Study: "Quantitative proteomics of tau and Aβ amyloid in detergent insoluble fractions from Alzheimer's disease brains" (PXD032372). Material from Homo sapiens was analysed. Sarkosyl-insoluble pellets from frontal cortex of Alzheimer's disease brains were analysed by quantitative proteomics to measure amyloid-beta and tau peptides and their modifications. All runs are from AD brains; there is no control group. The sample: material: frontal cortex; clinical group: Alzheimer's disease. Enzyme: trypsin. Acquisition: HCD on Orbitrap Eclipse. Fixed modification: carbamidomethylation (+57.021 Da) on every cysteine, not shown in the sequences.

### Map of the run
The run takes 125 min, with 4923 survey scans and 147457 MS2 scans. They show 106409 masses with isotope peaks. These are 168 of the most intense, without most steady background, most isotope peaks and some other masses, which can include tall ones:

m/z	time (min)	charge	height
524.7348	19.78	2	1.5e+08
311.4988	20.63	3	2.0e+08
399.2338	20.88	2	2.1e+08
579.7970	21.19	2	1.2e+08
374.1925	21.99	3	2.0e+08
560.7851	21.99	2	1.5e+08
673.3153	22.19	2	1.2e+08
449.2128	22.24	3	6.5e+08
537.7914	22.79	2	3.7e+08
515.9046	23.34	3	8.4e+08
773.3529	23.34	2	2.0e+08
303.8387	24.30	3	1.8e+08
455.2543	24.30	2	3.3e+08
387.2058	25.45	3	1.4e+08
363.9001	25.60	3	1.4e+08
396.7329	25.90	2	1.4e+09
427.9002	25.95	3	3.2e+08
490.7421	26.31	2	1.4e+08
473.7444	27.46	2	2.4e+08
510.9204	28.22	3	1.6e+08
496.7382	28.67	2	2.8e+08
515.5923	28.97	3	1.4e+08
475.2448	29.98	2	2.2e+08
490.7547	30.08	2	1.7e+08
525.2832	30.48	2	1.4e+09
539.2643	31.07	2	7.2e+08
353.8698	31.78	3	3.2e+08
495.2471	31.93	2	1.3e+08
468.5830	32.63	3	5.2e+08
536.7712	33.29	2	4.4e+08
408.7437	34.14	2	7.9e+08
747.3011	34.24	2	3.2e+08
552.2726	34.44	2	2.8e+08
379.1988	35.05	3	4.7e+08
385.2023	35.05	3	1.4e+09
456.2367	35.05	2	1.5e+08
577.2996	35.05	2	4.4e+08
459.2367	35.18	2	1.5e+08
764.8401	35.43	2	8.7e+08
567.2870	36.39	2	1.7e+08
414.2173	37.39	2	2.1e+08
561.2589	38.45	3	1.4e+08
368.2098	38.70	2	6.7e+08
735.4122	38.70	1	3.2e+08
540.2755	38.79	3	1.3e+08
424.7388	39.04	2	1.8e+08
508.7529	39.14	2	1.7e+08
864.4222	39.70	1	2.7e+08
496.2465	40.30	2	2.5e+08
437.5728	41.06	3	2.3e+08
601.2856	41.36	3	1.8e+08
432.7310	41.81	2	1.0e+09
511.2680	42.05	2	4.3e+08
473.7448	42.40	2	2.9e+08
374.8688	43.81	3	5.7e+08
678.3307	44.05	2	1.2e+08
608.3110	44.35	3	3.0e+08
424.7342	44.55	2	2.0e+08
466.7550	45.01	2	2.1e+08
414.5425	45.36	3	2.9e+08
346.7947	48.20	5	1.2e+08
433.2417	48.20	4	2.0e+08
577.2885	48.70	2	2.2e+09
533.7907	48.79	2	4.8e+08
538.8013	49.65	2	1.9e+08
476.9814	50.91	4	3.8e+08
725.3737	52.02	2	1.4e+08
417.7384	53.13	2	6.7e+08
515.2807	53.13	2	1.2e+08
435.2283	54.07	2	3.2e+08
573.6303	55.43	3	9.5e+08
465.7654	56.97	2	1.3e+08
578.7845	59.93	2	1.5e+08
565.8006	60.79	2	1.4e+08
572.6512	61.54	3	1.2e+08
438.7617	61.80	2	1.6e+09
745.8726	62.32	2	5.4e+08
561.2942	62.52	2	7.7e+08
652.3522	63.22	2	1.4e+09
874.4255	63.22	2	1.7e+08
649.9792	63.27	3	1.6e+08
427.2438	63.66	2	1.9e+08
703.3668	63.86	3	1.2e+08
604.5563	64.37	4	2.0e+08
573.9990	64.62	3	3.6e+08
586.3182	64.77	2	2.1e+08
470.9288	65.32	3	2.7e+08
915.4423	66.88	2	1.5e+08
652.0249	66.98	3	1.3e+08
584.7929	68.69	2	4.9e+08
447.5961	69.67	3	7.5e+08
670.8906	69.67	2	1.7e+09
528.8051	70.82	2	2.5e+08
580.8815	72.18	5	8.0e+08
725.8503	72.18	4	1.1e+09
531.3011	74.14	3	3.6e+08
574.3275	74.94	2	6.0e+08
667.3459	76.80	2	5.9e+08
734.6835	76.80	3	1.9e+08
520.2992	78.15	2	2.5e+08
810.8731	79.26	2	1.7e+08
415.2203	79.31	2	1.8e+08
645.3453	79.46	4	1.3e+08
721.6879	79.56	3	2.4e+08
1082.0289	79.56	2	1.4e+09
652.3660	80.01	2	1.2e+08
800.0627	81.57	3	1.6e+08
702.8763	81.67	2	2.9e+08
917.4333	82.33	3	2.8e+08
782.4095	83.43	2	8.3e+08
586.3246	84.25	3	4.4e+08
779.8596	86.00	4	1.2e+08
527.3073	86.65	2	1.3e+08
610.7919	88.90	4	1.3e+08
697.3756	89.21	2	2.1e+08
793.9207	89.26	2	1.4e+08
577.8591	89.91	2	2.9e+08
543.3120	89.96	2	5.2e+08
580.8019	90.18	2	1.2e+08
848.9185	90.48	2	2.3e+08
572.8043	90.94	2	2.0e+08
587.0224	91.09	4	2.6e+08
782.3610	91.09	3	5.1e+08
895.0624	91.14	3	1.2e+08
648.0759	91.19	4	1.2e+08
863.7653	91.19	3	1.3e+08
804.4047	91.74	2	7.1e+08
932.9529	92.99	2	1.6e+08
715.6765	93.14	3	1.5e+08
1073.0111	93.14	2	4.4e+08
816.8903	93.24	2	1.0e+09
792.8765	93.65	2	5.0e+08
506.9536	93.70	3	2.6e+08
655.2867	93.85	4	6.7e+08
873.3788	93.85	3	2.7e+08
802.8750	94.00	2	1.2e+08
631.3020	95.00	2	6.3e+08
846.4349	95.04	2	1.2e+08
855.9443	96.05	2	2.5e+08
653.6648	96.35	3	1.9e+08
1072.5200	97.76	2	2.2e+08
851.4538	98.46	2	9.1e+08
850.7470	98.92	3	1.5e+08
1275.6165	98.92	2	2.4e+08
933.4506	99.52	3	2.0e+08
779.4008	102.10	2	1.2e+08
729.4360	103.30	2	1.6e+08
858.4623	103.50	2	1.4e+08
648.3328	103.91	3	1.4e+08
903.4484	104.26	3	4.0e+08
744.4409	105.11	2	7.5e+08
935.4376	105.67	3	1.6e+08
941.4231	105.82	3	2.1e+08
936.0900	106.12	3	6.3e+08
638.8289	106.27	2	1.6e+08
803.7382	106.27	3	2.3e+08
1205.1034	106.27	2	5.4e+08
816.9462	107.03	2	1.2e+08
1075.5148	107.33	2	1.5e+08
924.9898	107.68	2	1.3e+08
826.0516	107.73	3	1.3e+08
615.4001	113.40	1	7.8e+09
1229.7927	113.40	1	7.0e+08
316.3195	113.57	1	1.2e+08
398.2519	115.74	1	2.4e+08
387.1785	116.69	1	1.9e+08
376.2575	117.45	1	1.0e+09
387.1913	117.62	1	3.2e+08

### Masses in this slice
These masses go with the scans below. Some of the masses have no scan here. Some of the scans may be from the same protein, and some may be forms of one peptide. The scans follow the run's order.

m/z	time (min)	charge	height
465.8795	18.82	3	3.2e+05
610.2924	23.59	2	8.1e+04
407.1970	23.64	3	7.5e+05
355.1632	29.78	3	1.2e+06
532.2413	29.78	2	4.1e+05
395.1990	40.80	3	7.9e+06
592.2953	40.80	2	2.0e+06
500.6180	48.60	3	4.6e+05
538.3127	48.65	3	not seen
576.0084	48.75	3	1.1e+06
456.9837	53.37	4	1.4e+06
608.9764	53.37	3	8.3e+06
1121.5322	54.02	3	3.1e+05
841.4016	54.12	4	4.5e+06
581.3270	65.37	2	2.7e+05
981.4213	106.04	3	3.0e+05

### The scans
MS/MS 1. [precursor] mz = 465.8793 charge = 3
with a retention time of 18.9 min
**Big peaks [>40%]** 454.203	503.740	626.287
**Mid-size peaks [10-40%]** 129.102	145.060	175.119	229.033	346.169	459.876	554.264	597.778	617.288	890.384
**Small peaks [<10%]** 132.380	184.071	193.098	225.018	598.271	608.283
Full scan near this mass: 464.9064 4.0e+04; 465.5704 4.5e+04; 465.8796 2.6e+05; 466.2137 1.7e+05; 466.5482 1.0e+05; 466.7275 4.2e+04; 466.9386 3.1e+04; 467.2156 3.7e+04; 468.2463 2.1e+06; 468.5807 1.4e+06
Peak assignments: 145.060 b2 | 175.119 y1 | 184.071 b3-H2O | 346.169 y5 2+ | 454.203 y7 2+ | 459.876 precursor-H2O 3+ | 503.740 y8 2+ | 554.264 y9 2+ | 597.778 y10 2+ | 617.288 y11-H2O 2+ | 626.287 y11 2+ | 890.384 y7-NH3
Peptide matches:
  GSGSTVSEAECRR, high
From: PHD finger protein 24 (PHF24, Q9UPV7)

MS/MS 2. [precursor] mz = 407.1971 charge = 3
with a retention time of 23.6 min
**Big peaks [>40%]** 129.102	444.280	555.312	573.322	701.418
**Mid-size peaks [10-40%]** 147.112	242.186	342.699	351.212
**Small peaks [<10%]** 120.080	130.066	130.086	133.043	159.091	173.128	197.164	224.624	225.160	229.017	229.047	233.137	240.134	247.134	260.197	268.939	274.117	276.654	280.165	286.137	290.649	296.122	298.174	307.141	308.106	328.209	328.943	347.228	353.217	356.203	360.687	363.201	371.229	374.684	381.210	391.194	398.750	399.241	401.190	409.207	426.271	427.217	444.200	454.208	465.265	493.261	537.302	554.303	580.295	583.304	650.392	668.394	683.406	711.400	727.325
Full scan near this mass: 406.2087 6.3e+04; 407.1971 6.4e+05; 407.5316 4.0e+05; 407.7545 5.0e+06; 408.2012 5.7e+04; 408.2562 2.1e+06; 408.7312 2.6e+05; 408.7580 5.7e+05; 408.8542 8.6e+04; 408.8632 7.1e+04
Peak assignments: 120.080 F immonium | 129.102 y1-H2O | 130.086 y1-NH3 | 133.043 C(cam) immonium | 147.112 y1 | 159.091 W immonium | 247.134 b4 2+ | 290.649 b5 2+ | 307.141 y2 | 328.209 a3 | 356.203 b3 | 374.684 b6-H2O 2+ | 401.190 precursor-H2O 3+ | 454.208 y3 | 465.265 a4 | 493.261 b4 | 580.295 b5 | 727.325 y5
Peptide matches:
  RAQHSWFCK, fairly high
From: PHD finger protein 24 (PHF24, Q9UPV7)
Looks chimeric with: LKEPSLK (2+), giving 242.186 b2 | 260.197 y2 | 347.228 y3 | 371.229 b3 | 444.280 y4 | 555.312 b5 | 573.322 y5 | 668.394 b6 | 701.418 y6

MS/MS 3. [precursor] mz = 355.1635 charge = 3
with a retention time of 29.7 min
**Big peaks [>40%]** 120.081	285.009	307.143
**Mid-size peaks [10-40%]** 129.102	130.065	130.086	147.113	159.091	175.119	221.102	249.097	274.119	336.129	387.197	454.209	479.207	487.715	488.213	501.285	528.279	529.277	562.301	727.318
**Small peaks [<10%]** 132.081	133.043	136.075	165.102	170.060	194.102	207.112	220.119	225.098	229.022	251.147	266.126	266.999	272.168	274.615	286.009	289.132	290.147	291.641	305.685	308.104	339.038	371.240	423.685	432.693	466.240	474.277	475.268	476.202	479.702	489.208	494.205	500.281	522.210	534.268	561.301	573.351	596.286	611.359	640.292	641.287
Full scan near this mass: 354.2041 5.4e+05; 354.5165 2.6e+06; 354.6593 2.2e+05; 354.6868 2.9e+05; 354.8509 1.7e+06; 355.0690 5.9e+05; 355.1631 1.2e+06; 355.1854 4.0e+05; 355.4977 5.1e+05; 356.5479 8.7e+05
Compared with scan 2, the neutral mass is about 156.10 Da lighter. Shared peaks include scan 2's y1, y2, y3 and y5.
Peak assignments: 120.081 F immonium | 129.102 y1-H2O | 130.086 y1-NH3 | 133.043 C(cam) immonium | 147.113 y1 | 159.091 W immonium | 289.132 y2-H2O | 307.143 y2 | 423.685 y6-H2O 2+ | 432.693 y6 2+ | 454.209 y3 | 487.715 y7-H2O 2+ | 488.213 y7-NH3 2+ | 640.292 y4 | 727.318 y5
Peptide matches:
  AQHSWFCK, high
From: PHD finger protein 24 (PHF24, Q9UPV7)

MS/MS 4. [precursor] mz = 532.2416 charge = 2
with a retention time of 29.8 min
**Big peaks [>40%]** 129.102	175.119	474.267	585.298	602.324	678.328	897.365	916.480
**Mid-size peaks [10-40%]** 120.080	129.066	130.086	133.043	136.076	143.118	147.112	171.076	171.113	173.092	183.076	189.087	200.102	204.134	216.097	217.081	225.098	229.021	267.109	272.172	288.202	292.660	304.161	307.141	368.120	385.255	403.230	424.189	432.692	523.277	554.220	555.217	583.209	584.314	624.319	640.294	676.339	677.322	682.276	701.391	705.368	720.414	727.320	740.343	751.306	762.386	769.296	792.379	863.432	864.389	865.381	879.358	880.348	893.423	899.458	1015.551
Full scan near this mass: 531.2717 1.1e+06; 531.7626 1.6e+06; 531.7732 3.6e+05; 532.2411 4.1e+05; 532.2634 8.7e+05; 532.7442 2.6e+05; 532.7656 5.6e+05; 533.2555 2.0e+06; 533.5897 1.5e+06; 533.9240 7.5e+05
Same neutral mass as scan 3, in a different charge state and at about the same time. Recurring here: scan 3's y1, y2, y4, y5 and y6 2+.
Peak assignments: 120.080 F immonium | 129.102 y1-H2O | 130.086 y1-NH3 | 133.043 C(cam) immonium | 147.112 y1 | 183.076 b2-NH3 | 200.102 b2 | 307.141 y2 | 424.189 b4 | 432.692 y6 2+ | 640.294 y4 | 727.320 y5
Peptide matches:
  AQHSWFCK, fairly high
From: PHD finger protein 24 (PHF24, Q9UPV7)

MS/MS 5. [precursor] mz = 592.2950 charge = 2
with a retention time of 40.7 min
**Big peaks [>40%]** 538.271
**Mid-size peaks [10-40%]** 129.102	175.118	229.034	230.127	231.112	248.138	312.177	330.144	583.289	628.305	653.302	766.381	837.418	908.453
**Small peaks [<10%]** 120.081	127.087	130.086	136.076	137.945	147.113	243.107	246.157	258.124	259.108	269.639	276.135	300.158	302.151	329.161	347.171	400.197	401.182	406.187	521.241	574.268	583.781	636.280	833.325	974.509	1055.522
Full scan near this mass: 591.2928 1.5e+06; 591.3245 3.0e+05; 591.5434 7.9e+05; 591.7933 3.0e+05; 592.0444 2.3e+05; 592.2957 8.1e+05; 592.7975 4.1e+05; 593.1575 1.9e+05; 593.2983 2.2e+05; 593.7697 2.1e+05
Peak assignments: 120.081 F immonium | 175.118 y1 | 248.138 a2 | 258.124 b2-H2O | 259.108 b2-NH3 | 276.135 b2 | 312.177 y2 | 329.161 b3-H2O | 330.144 b3-NH3 | 347.171 b3 | 400.197 b4-H2O | 401.182 b4-NH3 | 521.241 y4-NH3 | 538.271 y4 | 583.289 precursor-H2O 2+ | 583.781 precursor-NH3 2+ | 628.305 b6-H2O | 653.302 y5 | 766.381 y6 | 837.418 y7 | 908.453 y8 | 1055.522 y9
Peptide matches:
  QFAALDPEHR, high
From: PHD finger protein 24 (PHF24, Q9UPV7)

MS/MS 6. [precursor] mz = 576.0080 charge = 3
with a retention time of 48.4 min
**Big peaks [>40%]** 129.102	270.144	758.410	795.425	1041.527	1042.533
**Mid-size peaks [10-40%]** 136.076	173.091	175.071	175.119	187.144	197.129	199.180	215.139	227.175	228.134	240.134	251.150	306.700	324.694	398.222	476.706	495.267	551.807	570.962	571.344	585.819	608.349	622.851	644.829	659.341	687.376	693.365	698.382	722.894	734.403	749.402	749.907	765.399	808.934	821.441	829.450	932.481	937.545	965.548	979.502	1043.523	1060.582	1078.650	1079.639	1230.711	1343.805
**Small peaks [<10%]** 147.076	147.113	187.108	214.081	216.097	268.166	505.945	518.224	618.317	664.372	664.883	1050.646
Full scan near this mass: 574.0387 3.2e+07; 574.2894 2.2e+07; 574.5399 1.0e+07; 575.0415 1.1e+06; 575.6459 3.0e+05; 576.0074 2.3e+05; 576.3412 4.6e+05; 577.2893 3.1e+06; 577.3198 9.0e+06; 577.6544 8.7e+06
Peak assignments: 173.091 y2 | 199.180 a2 | 227.175 b2 | 270.144 y3 | 324.694 y6 2+ | 608.349 b12 2+ | 965.548 b10
Peptide matches:
  ILAARPNSAAIHLKPPG, fairly high
From: PHD finger protein 24 (PHF24, Q9UPV7)

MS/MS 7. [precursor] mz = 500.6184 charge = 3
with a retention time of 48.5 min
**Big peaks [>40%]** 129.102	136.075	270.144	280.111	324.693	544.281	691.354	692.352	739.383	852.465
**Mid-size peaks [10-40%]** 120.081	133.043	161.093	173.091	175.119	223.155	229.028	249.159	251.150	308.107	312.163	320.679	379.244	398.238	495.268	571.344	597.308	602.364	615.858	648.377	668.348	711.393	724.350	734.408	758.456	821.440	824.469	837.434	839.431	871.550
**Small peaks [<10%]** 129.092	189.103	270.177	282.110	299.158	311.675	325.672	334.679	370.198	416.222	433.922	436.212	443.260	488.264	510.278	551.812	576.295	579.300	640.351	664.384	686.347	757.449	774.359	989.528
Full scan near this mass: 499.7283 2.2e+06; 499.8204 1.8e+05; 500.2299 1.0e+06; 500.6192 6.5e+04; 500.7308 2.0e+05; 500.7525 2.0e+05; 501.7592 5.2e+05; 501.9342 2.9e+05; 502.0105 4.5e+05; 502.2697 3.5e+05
Compared with scan 6, this peptide measures about 226.17 Da lighter. Recurring here: that scan's y2, y3 and y6 2+. Moved by the same mass, divided by the ion's charge: scan 6's b10 to 739.383 (b8 here), b12 2+ to 495.268 (b10 2+ here).
Peak assignments: 173.091 y2 | 270.144 y3 | 299.158 b6 2+ | 324.693 y6 2+ | 325.672 b7-H2O 2+ | 334.679 b7 2+ | 370.198 b8 2+ | 379.244 int(HLK) | 398.238 y4 | 495.268 b10 2+ | 510.278 b5 | 551.812 b11 2+ | 579.300 b6-H2O | 597.308 b6 | 615.858 b12 2+ | 640.351 a7 | 648.377 y6 | 664.384 b13 2+ | 668.348 b7 | 711.393 a8 | 739.383 b8 | 824.469 a9 | 852.465 b9 | 989.528 b10
Peptide matches:
  AARPNSAAIHLKPPG, high
From: PHD finger protein 24 (PHF24, Q9UPV7)

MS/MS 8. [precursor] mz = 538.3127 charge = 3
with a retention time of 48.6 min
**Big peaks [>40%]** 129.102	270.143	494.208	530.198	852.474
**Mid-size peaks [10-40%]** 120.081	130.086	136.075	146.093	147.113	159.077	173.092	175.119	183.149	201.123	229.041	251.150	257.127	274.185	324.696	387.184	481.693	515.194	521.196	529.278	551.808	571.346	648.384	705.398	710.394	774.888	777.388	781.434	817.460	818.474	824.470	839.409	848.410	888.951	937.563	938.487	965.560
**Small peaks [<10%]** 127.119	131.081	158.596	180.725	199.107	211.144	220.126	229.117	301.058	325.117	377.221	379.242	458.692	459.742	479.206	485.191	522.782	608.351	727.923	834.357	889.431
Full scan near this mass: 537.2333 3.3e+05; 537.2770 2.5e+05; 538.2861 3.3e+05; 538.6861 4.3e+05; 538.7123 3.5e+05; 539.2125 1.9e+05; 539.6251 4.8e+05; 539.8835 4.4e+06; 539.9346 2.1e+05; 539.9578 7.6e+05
Relative to scan 7, the neutral mass is about 113.08 Da heavier. Recurring here: that scan's y2, y3, y6 and y6 2+. Shifted by that mass, divided by the ion's charge: scan 7's b6 to 710.394 (b7 here), b7 to 781.434 (b8 here), b8 to 852.474 (b9 here), b9 to 965.560 (b10 here), b10 2+ to 551.808 (b11 2+ here).
Peak assignments: 173.092 y2 | 270.143 y3 | 324.696 y6 2+ | 551.808 b11 2+ | 608.351 b12 2+ | 648.384 y6 | 710.394 b7 | 781.434 b8 | 824.470 a9 | 852.474 b9 | 937.563 a10 | 965.560 b10
Peptide matches:
  LAARPNSAAIHLKPPG, high
From: PHD finger protein 24 (PHF24, Q9UPV7)

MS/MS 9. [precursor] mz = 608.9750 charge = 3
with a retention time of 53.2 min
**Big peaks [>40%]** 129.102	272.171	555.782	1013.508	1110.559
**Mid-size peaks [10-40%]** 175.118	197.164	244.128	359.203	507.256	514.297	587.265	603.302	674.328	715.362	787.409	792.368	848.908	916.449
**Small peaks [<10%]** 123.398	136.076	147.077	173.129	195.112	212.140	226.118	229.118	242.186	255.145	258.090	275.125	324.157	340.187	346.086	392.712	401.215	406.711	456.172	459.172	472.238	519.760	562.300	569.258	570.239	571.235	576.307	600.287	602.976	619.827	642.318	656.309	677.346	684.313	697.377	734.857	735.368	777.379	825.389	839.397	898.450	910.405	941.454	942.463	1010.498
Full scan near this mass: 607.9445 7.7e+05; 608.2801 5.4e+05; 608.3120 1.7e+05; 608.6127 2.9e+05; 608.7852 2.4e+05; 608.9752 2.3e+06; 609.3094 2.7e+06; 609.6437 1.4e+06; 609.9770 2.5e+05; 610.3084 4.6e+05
Peak assignments: 175.118 y1 | 195.112 int(PP) | 229.118 int(LD) | 242.186 b2 | 244.128 int(DK) | 255.145 y2-NH3 | 272.171 y2 | 324.157 int(PPE) | 340.187 b3-NH3 | 346.086 int(DDD) | 401.215 y3 | 406.711 b7 2+ | 459.172 int(LDDD) | 472.238 b4 | 507.256 y8 2+ | 514.297 y4 | 519.760 b9 2+ | 555.782 y9 2+ | 569.258 b5-H2O | 570.239 b5-NH3 | 576.307 b10 2+ | 587.265 b5 | 602.976 precursor-H2O 3+ | 603.302 precursor-NH3 3+ | 619.827 y10 2+ | 656.309 b11 2+ | 674.328 y5 | 677.346 y11 2+ | 715.362 b6 | 734.857 y12 2+ | 777.379 b13 2+ | 787.409 y6 | 792.368 y13 2+ | 848.908 y14 2+ | 898.450 y7-H2O | 916.449 y7 | 1013.508 y8 | 1110.559 y9
Peptide matches:
  KLDDDKPPEICLEPR, high
From: PHD finger protein 24 (PHF24, Q9UPV7)

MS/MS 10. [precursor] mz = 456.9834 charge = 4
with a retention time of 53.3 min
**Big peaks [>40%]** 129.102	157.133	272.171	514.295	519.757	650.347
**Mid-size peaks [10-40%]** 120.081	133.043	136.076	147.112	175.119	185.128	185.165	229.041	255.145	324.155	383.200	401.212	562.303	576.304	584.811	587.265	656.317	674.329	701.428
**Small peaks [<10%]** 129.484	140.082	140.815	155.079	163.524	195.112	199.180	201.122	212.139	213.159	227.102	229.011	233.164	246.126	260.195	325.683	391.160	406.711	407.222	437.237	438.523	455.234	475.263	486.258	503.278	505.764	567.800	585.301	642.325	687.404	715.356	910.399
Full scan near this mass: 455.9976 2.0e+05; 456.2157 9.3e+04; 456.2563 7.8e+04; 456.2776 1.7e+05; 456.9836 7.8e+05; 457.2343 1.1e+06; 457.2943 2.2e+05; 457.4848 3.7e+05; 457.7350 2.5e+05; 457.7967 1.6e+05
The same neutral mass as scan 9, at another charge and at about the same time. The peaks in common include that scan's b9 2+, b10 2+, b11 2+, y1, y2, y3, y4 and y5.
Peak assignments: 133.043 C(cam) immonium | 175.119 y1 | 255.145 y2-NH3 | 272.171 y2 | 324.155 int(PPE) | 383.200 y3-H2O | 401.212 y3 | 406.711 b7 2+ | 437.237 int(PPEI) | 455.234 b8 2+ | 514.295 y4 | 519.757 b9 2+ | 576.304 b10 2+ | 587.265 b5 | 656.317 b11 2+ | 674.329 y5 | 715.356 b6
Peptide matches:
  KLDDDKPPEICLEPR, high
From: PHD finger protein 24 (PHF24, Q9UPV7)

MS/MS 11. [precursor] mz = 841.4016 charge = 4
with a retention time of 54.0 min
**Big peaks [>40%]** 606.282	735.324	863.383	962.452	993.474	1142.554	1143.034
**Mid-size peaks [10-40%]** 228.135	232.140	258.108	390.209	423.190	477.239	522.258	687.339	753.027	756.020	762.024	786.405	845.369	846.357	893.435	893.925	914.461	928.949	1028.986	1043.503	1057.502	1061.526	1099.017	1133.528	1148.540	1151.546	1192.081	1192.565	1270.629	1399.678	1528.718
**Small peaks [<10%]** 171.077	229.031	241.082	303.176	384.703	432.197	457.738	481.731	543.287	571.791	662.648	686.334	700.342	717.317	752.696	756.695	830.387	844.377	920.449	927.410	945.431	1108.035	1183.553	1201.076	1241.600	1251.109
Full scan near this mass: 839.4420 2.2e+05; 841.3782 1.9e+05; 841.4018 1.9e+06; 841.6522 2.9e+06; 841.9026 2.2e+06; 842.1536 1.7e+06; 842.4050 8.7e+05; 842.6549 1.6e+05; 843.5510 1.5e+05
Peak assignments: 228.135 int(VQ) | 232.140 y2 | 258.108 int(QE) | 303.176 y3 | 384.703 b8-H2O 2+ | 390.209 y4 | 423.190 y8-H2O 2+ | 432.197 y8 2+ | 457.738 b9 2+ | 477.239 y5 | 481.731 y9 2+ | 522.258 b10 2+ | 543.287 b5 | 571.791 b11 2+ | 606.282 y6 | 662.648 b18 3+ | 686.334 b19 3+ | 687.339 b7 | 700.342 b13 2+ | 717.317 y7-H2O | 735.324 y7 | 786.405 b8 | 845.369 y8-H2O | 846.357 y8-NH3 | 863.383 y8 | 893.435 b16 2+ | 914.461 b9 | 920.449 b17-NH3 2+ | 928.949 b17 2+ | 945.431 y9-NH3 | 962.452 y9 | 993.474 b18 2+ | 1028.986 b19 2+ | 1043.503 b10 | 1057.502 b20 2+ | 1061.526 y10 | 1099.017 b21-H2O 2+ | 1108.035 b21 2+ | 1143.034 b22-NH3 2+ | 1148.540 y11 | 1151.546 b22 2+ | 1192.081 b23-H2O 2+ | 1192.565 b23-NH3 2+ | 1201.076 b23 2+ | 1241.600 b24-H2O 2+ | 1270.629 b12 | 1399.678 b13 | 1528.718 b14
Peptide matches:
  RGTVEGSVQEVQEEKEAEAGTSVVQEESSAGR, high
From: PHD finger protein 24 (PHF24, Q9UPV7)

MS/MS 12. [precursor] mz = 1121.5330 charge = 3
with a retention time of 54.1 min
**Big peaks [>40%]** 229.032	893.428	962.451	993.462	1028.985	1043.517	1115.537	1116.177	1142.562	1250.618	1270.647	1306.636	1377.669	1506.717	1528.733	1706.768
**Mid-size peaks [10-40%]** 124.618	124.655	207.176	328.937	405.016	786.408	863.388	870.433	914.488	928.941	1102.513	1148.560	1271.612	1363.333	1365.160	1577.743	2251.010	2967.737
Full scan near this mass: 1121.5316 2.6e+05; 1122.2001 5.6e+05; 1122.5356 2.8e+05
Same neutral mass as scan 11, in a different charge state and at about the same time. Recurring here: scan 11's b14, b16 2+, b17 2+, b18 2+, b19 2+, y8, y9 and y11.
Peak assignments: 786.408 b8 | 863.388 y8 | 893.428 b16 2+ | 928.941 b17 2+ | 962.451 y9 | 993.462 b18 2+ | 1028.985 b19 2+ | 1043.517 b10 | 1102.513 y21-NH3 2+ | 1115.537 precursor-H2O 3+ | 1142.562 b11 | 1148.560 y11 | 1250.618 b24 2+ | 1270.647 b12 | 1306.636 y13 | 1377.669 y14 | 1506.717 y15 | 1528.733 b14 | 1577.743 y16 | 1706.768 y17
Peptide matches:
  RGTVEGSVQEVQEEKEAEAGTSVVQEESSAGR, fairly high
From: PHD finger protein 24 (PHF24, Q9UPV7)

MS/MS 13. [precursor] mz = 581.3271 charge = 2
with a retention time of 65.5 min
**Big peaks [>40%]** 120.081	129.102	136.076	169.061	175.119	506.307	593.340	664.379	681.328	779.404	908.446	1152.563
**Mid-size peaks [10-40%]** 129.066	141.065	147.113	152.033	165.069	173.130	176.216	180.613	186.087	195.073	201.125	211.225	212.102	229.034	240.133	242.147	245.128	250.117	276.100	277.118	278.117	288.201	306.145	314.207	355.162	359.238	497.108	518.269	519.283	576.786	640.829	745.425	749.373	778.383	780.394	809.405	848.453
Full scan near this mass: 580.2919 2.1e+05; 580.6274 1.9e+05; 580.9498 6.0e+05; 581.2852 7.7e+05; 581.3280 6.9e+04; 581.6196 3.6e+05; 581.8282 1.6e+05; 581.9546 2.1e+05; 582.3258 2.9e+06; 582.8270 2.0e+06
Peak assignments: 173.130 a2 | 175.119 y1 | 201.125 b2 | 245.128 y2-NH3 | 314.207 b3 | 519.283 y5 | 749.373 y7 | 848.453 y8
Peptide matches:
  SLLVTELGSSR, medium
From: Inositol monophosphatase 1 (IMPA1, P29218), if the peptide is right
Looks chimeric with: GQM(ox)QKPFEDASFALR (3+), giving 186.087 b2 | 288.201 y2 | 359.238 y3 | 506.307 y4 | 593.340 y5 | 664.379 y6 | 779.404 y7 | 908.446 y8 | 1152.563 y10

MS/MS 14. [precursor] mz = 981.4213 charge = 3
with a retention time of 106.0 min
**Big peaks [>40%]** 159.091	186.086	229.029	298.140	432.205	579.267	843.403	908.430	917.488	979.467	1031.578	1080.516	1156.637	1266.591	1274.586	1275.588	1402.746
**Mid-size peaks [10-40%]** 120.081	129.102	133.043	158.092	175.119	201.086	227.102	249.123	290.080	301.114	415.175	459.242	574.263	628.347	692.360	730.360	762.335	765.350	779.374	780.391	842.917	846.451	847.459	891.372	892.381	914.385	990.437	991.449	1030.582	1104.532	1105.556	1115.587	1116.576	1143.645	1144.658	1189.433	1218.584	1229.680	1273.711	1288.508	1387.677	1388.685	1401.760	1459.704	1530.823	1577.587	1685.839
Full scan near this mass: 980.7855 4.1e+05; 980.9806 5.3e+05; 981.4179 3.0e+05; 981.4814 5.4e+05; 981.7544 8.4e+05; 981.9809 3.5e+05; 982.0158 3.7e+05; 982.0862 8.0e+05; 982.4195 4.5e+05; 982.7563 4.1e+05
Peak assignments: 120.081 F immonium | 133.043 C(cam) immonium | 158.092 y1-NH3 | 159.091 W immonium | 175.119 y1 | 227.102 b2 | 415.175 y3-NH3 | 432.205 y3 | 579.267 y4 | 692.360 y5 | 765.350 b7-H2O | 779.374 y6 | 908.430 y7 | 914.385 b8 | 979.467 y8 | 1080.516 y9 | 1189.433 b10 | 1266.591 y10 | 1288.508 b11 | 1577.587 b13
Peptide matches:
  EPVVNDEMCDVCEVWTAESLFPCR, high
From: PHD finger protein 24 (PHF24, Q9UPV7)

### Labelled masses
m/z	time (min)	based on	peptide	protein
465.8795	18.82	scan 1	GSGSTVSEAECRR	PHF24
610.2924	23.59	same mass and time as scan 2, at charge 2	RAQHSWFCK	PHF24
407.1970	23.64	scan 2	RAQHSWFCK	PHF24
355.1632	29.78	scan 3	AQHSWFCK	PHF24
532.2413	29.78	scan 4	AQHSWFCK	PHF24
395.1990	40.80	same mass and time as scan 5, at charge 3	QFAALDPEHR	PHF24
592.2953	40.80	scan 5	QFAALDPEHR	PHF24
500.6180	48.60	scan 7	AARPNSAAIHLKPPG	PHF24
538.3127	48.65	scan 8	LAARPNSAAIHLKPPG	PHF24
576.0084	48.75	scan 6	ILAARPNSAAIHLKPPG	PHF24
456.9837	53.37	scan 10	KLDDDKPPEICLEPR	PHF24
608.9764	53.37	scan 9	KLDDDKPPEICLEPR	PHF24
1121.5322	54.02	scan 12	RGTVEGSVQEVQEEKEAEAGTSVVQEESSAGR	PHF24
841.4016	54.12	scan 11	RGTVEGSVQEVQEEKEAEAGTSVVQEESSAGR	PHF24
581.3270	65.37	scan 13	SLLVTELGSSR (uncertain)	IMPA1, if the peptide is right
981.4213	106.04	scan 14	EPVVNDEMCDVCEVWTAESLFPCR	PHF24

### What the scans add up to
- Scans 1, 2, 3, 4, 5, 6, 7, 8, 9, 10, 11, 12 and 14: 10 peptides of PHD finger protein 24 (PHF24, Q9UPV7). These scans cover residues 45-76, 110-148, 251-260, 306-326 and 384-400 of its 400 residues.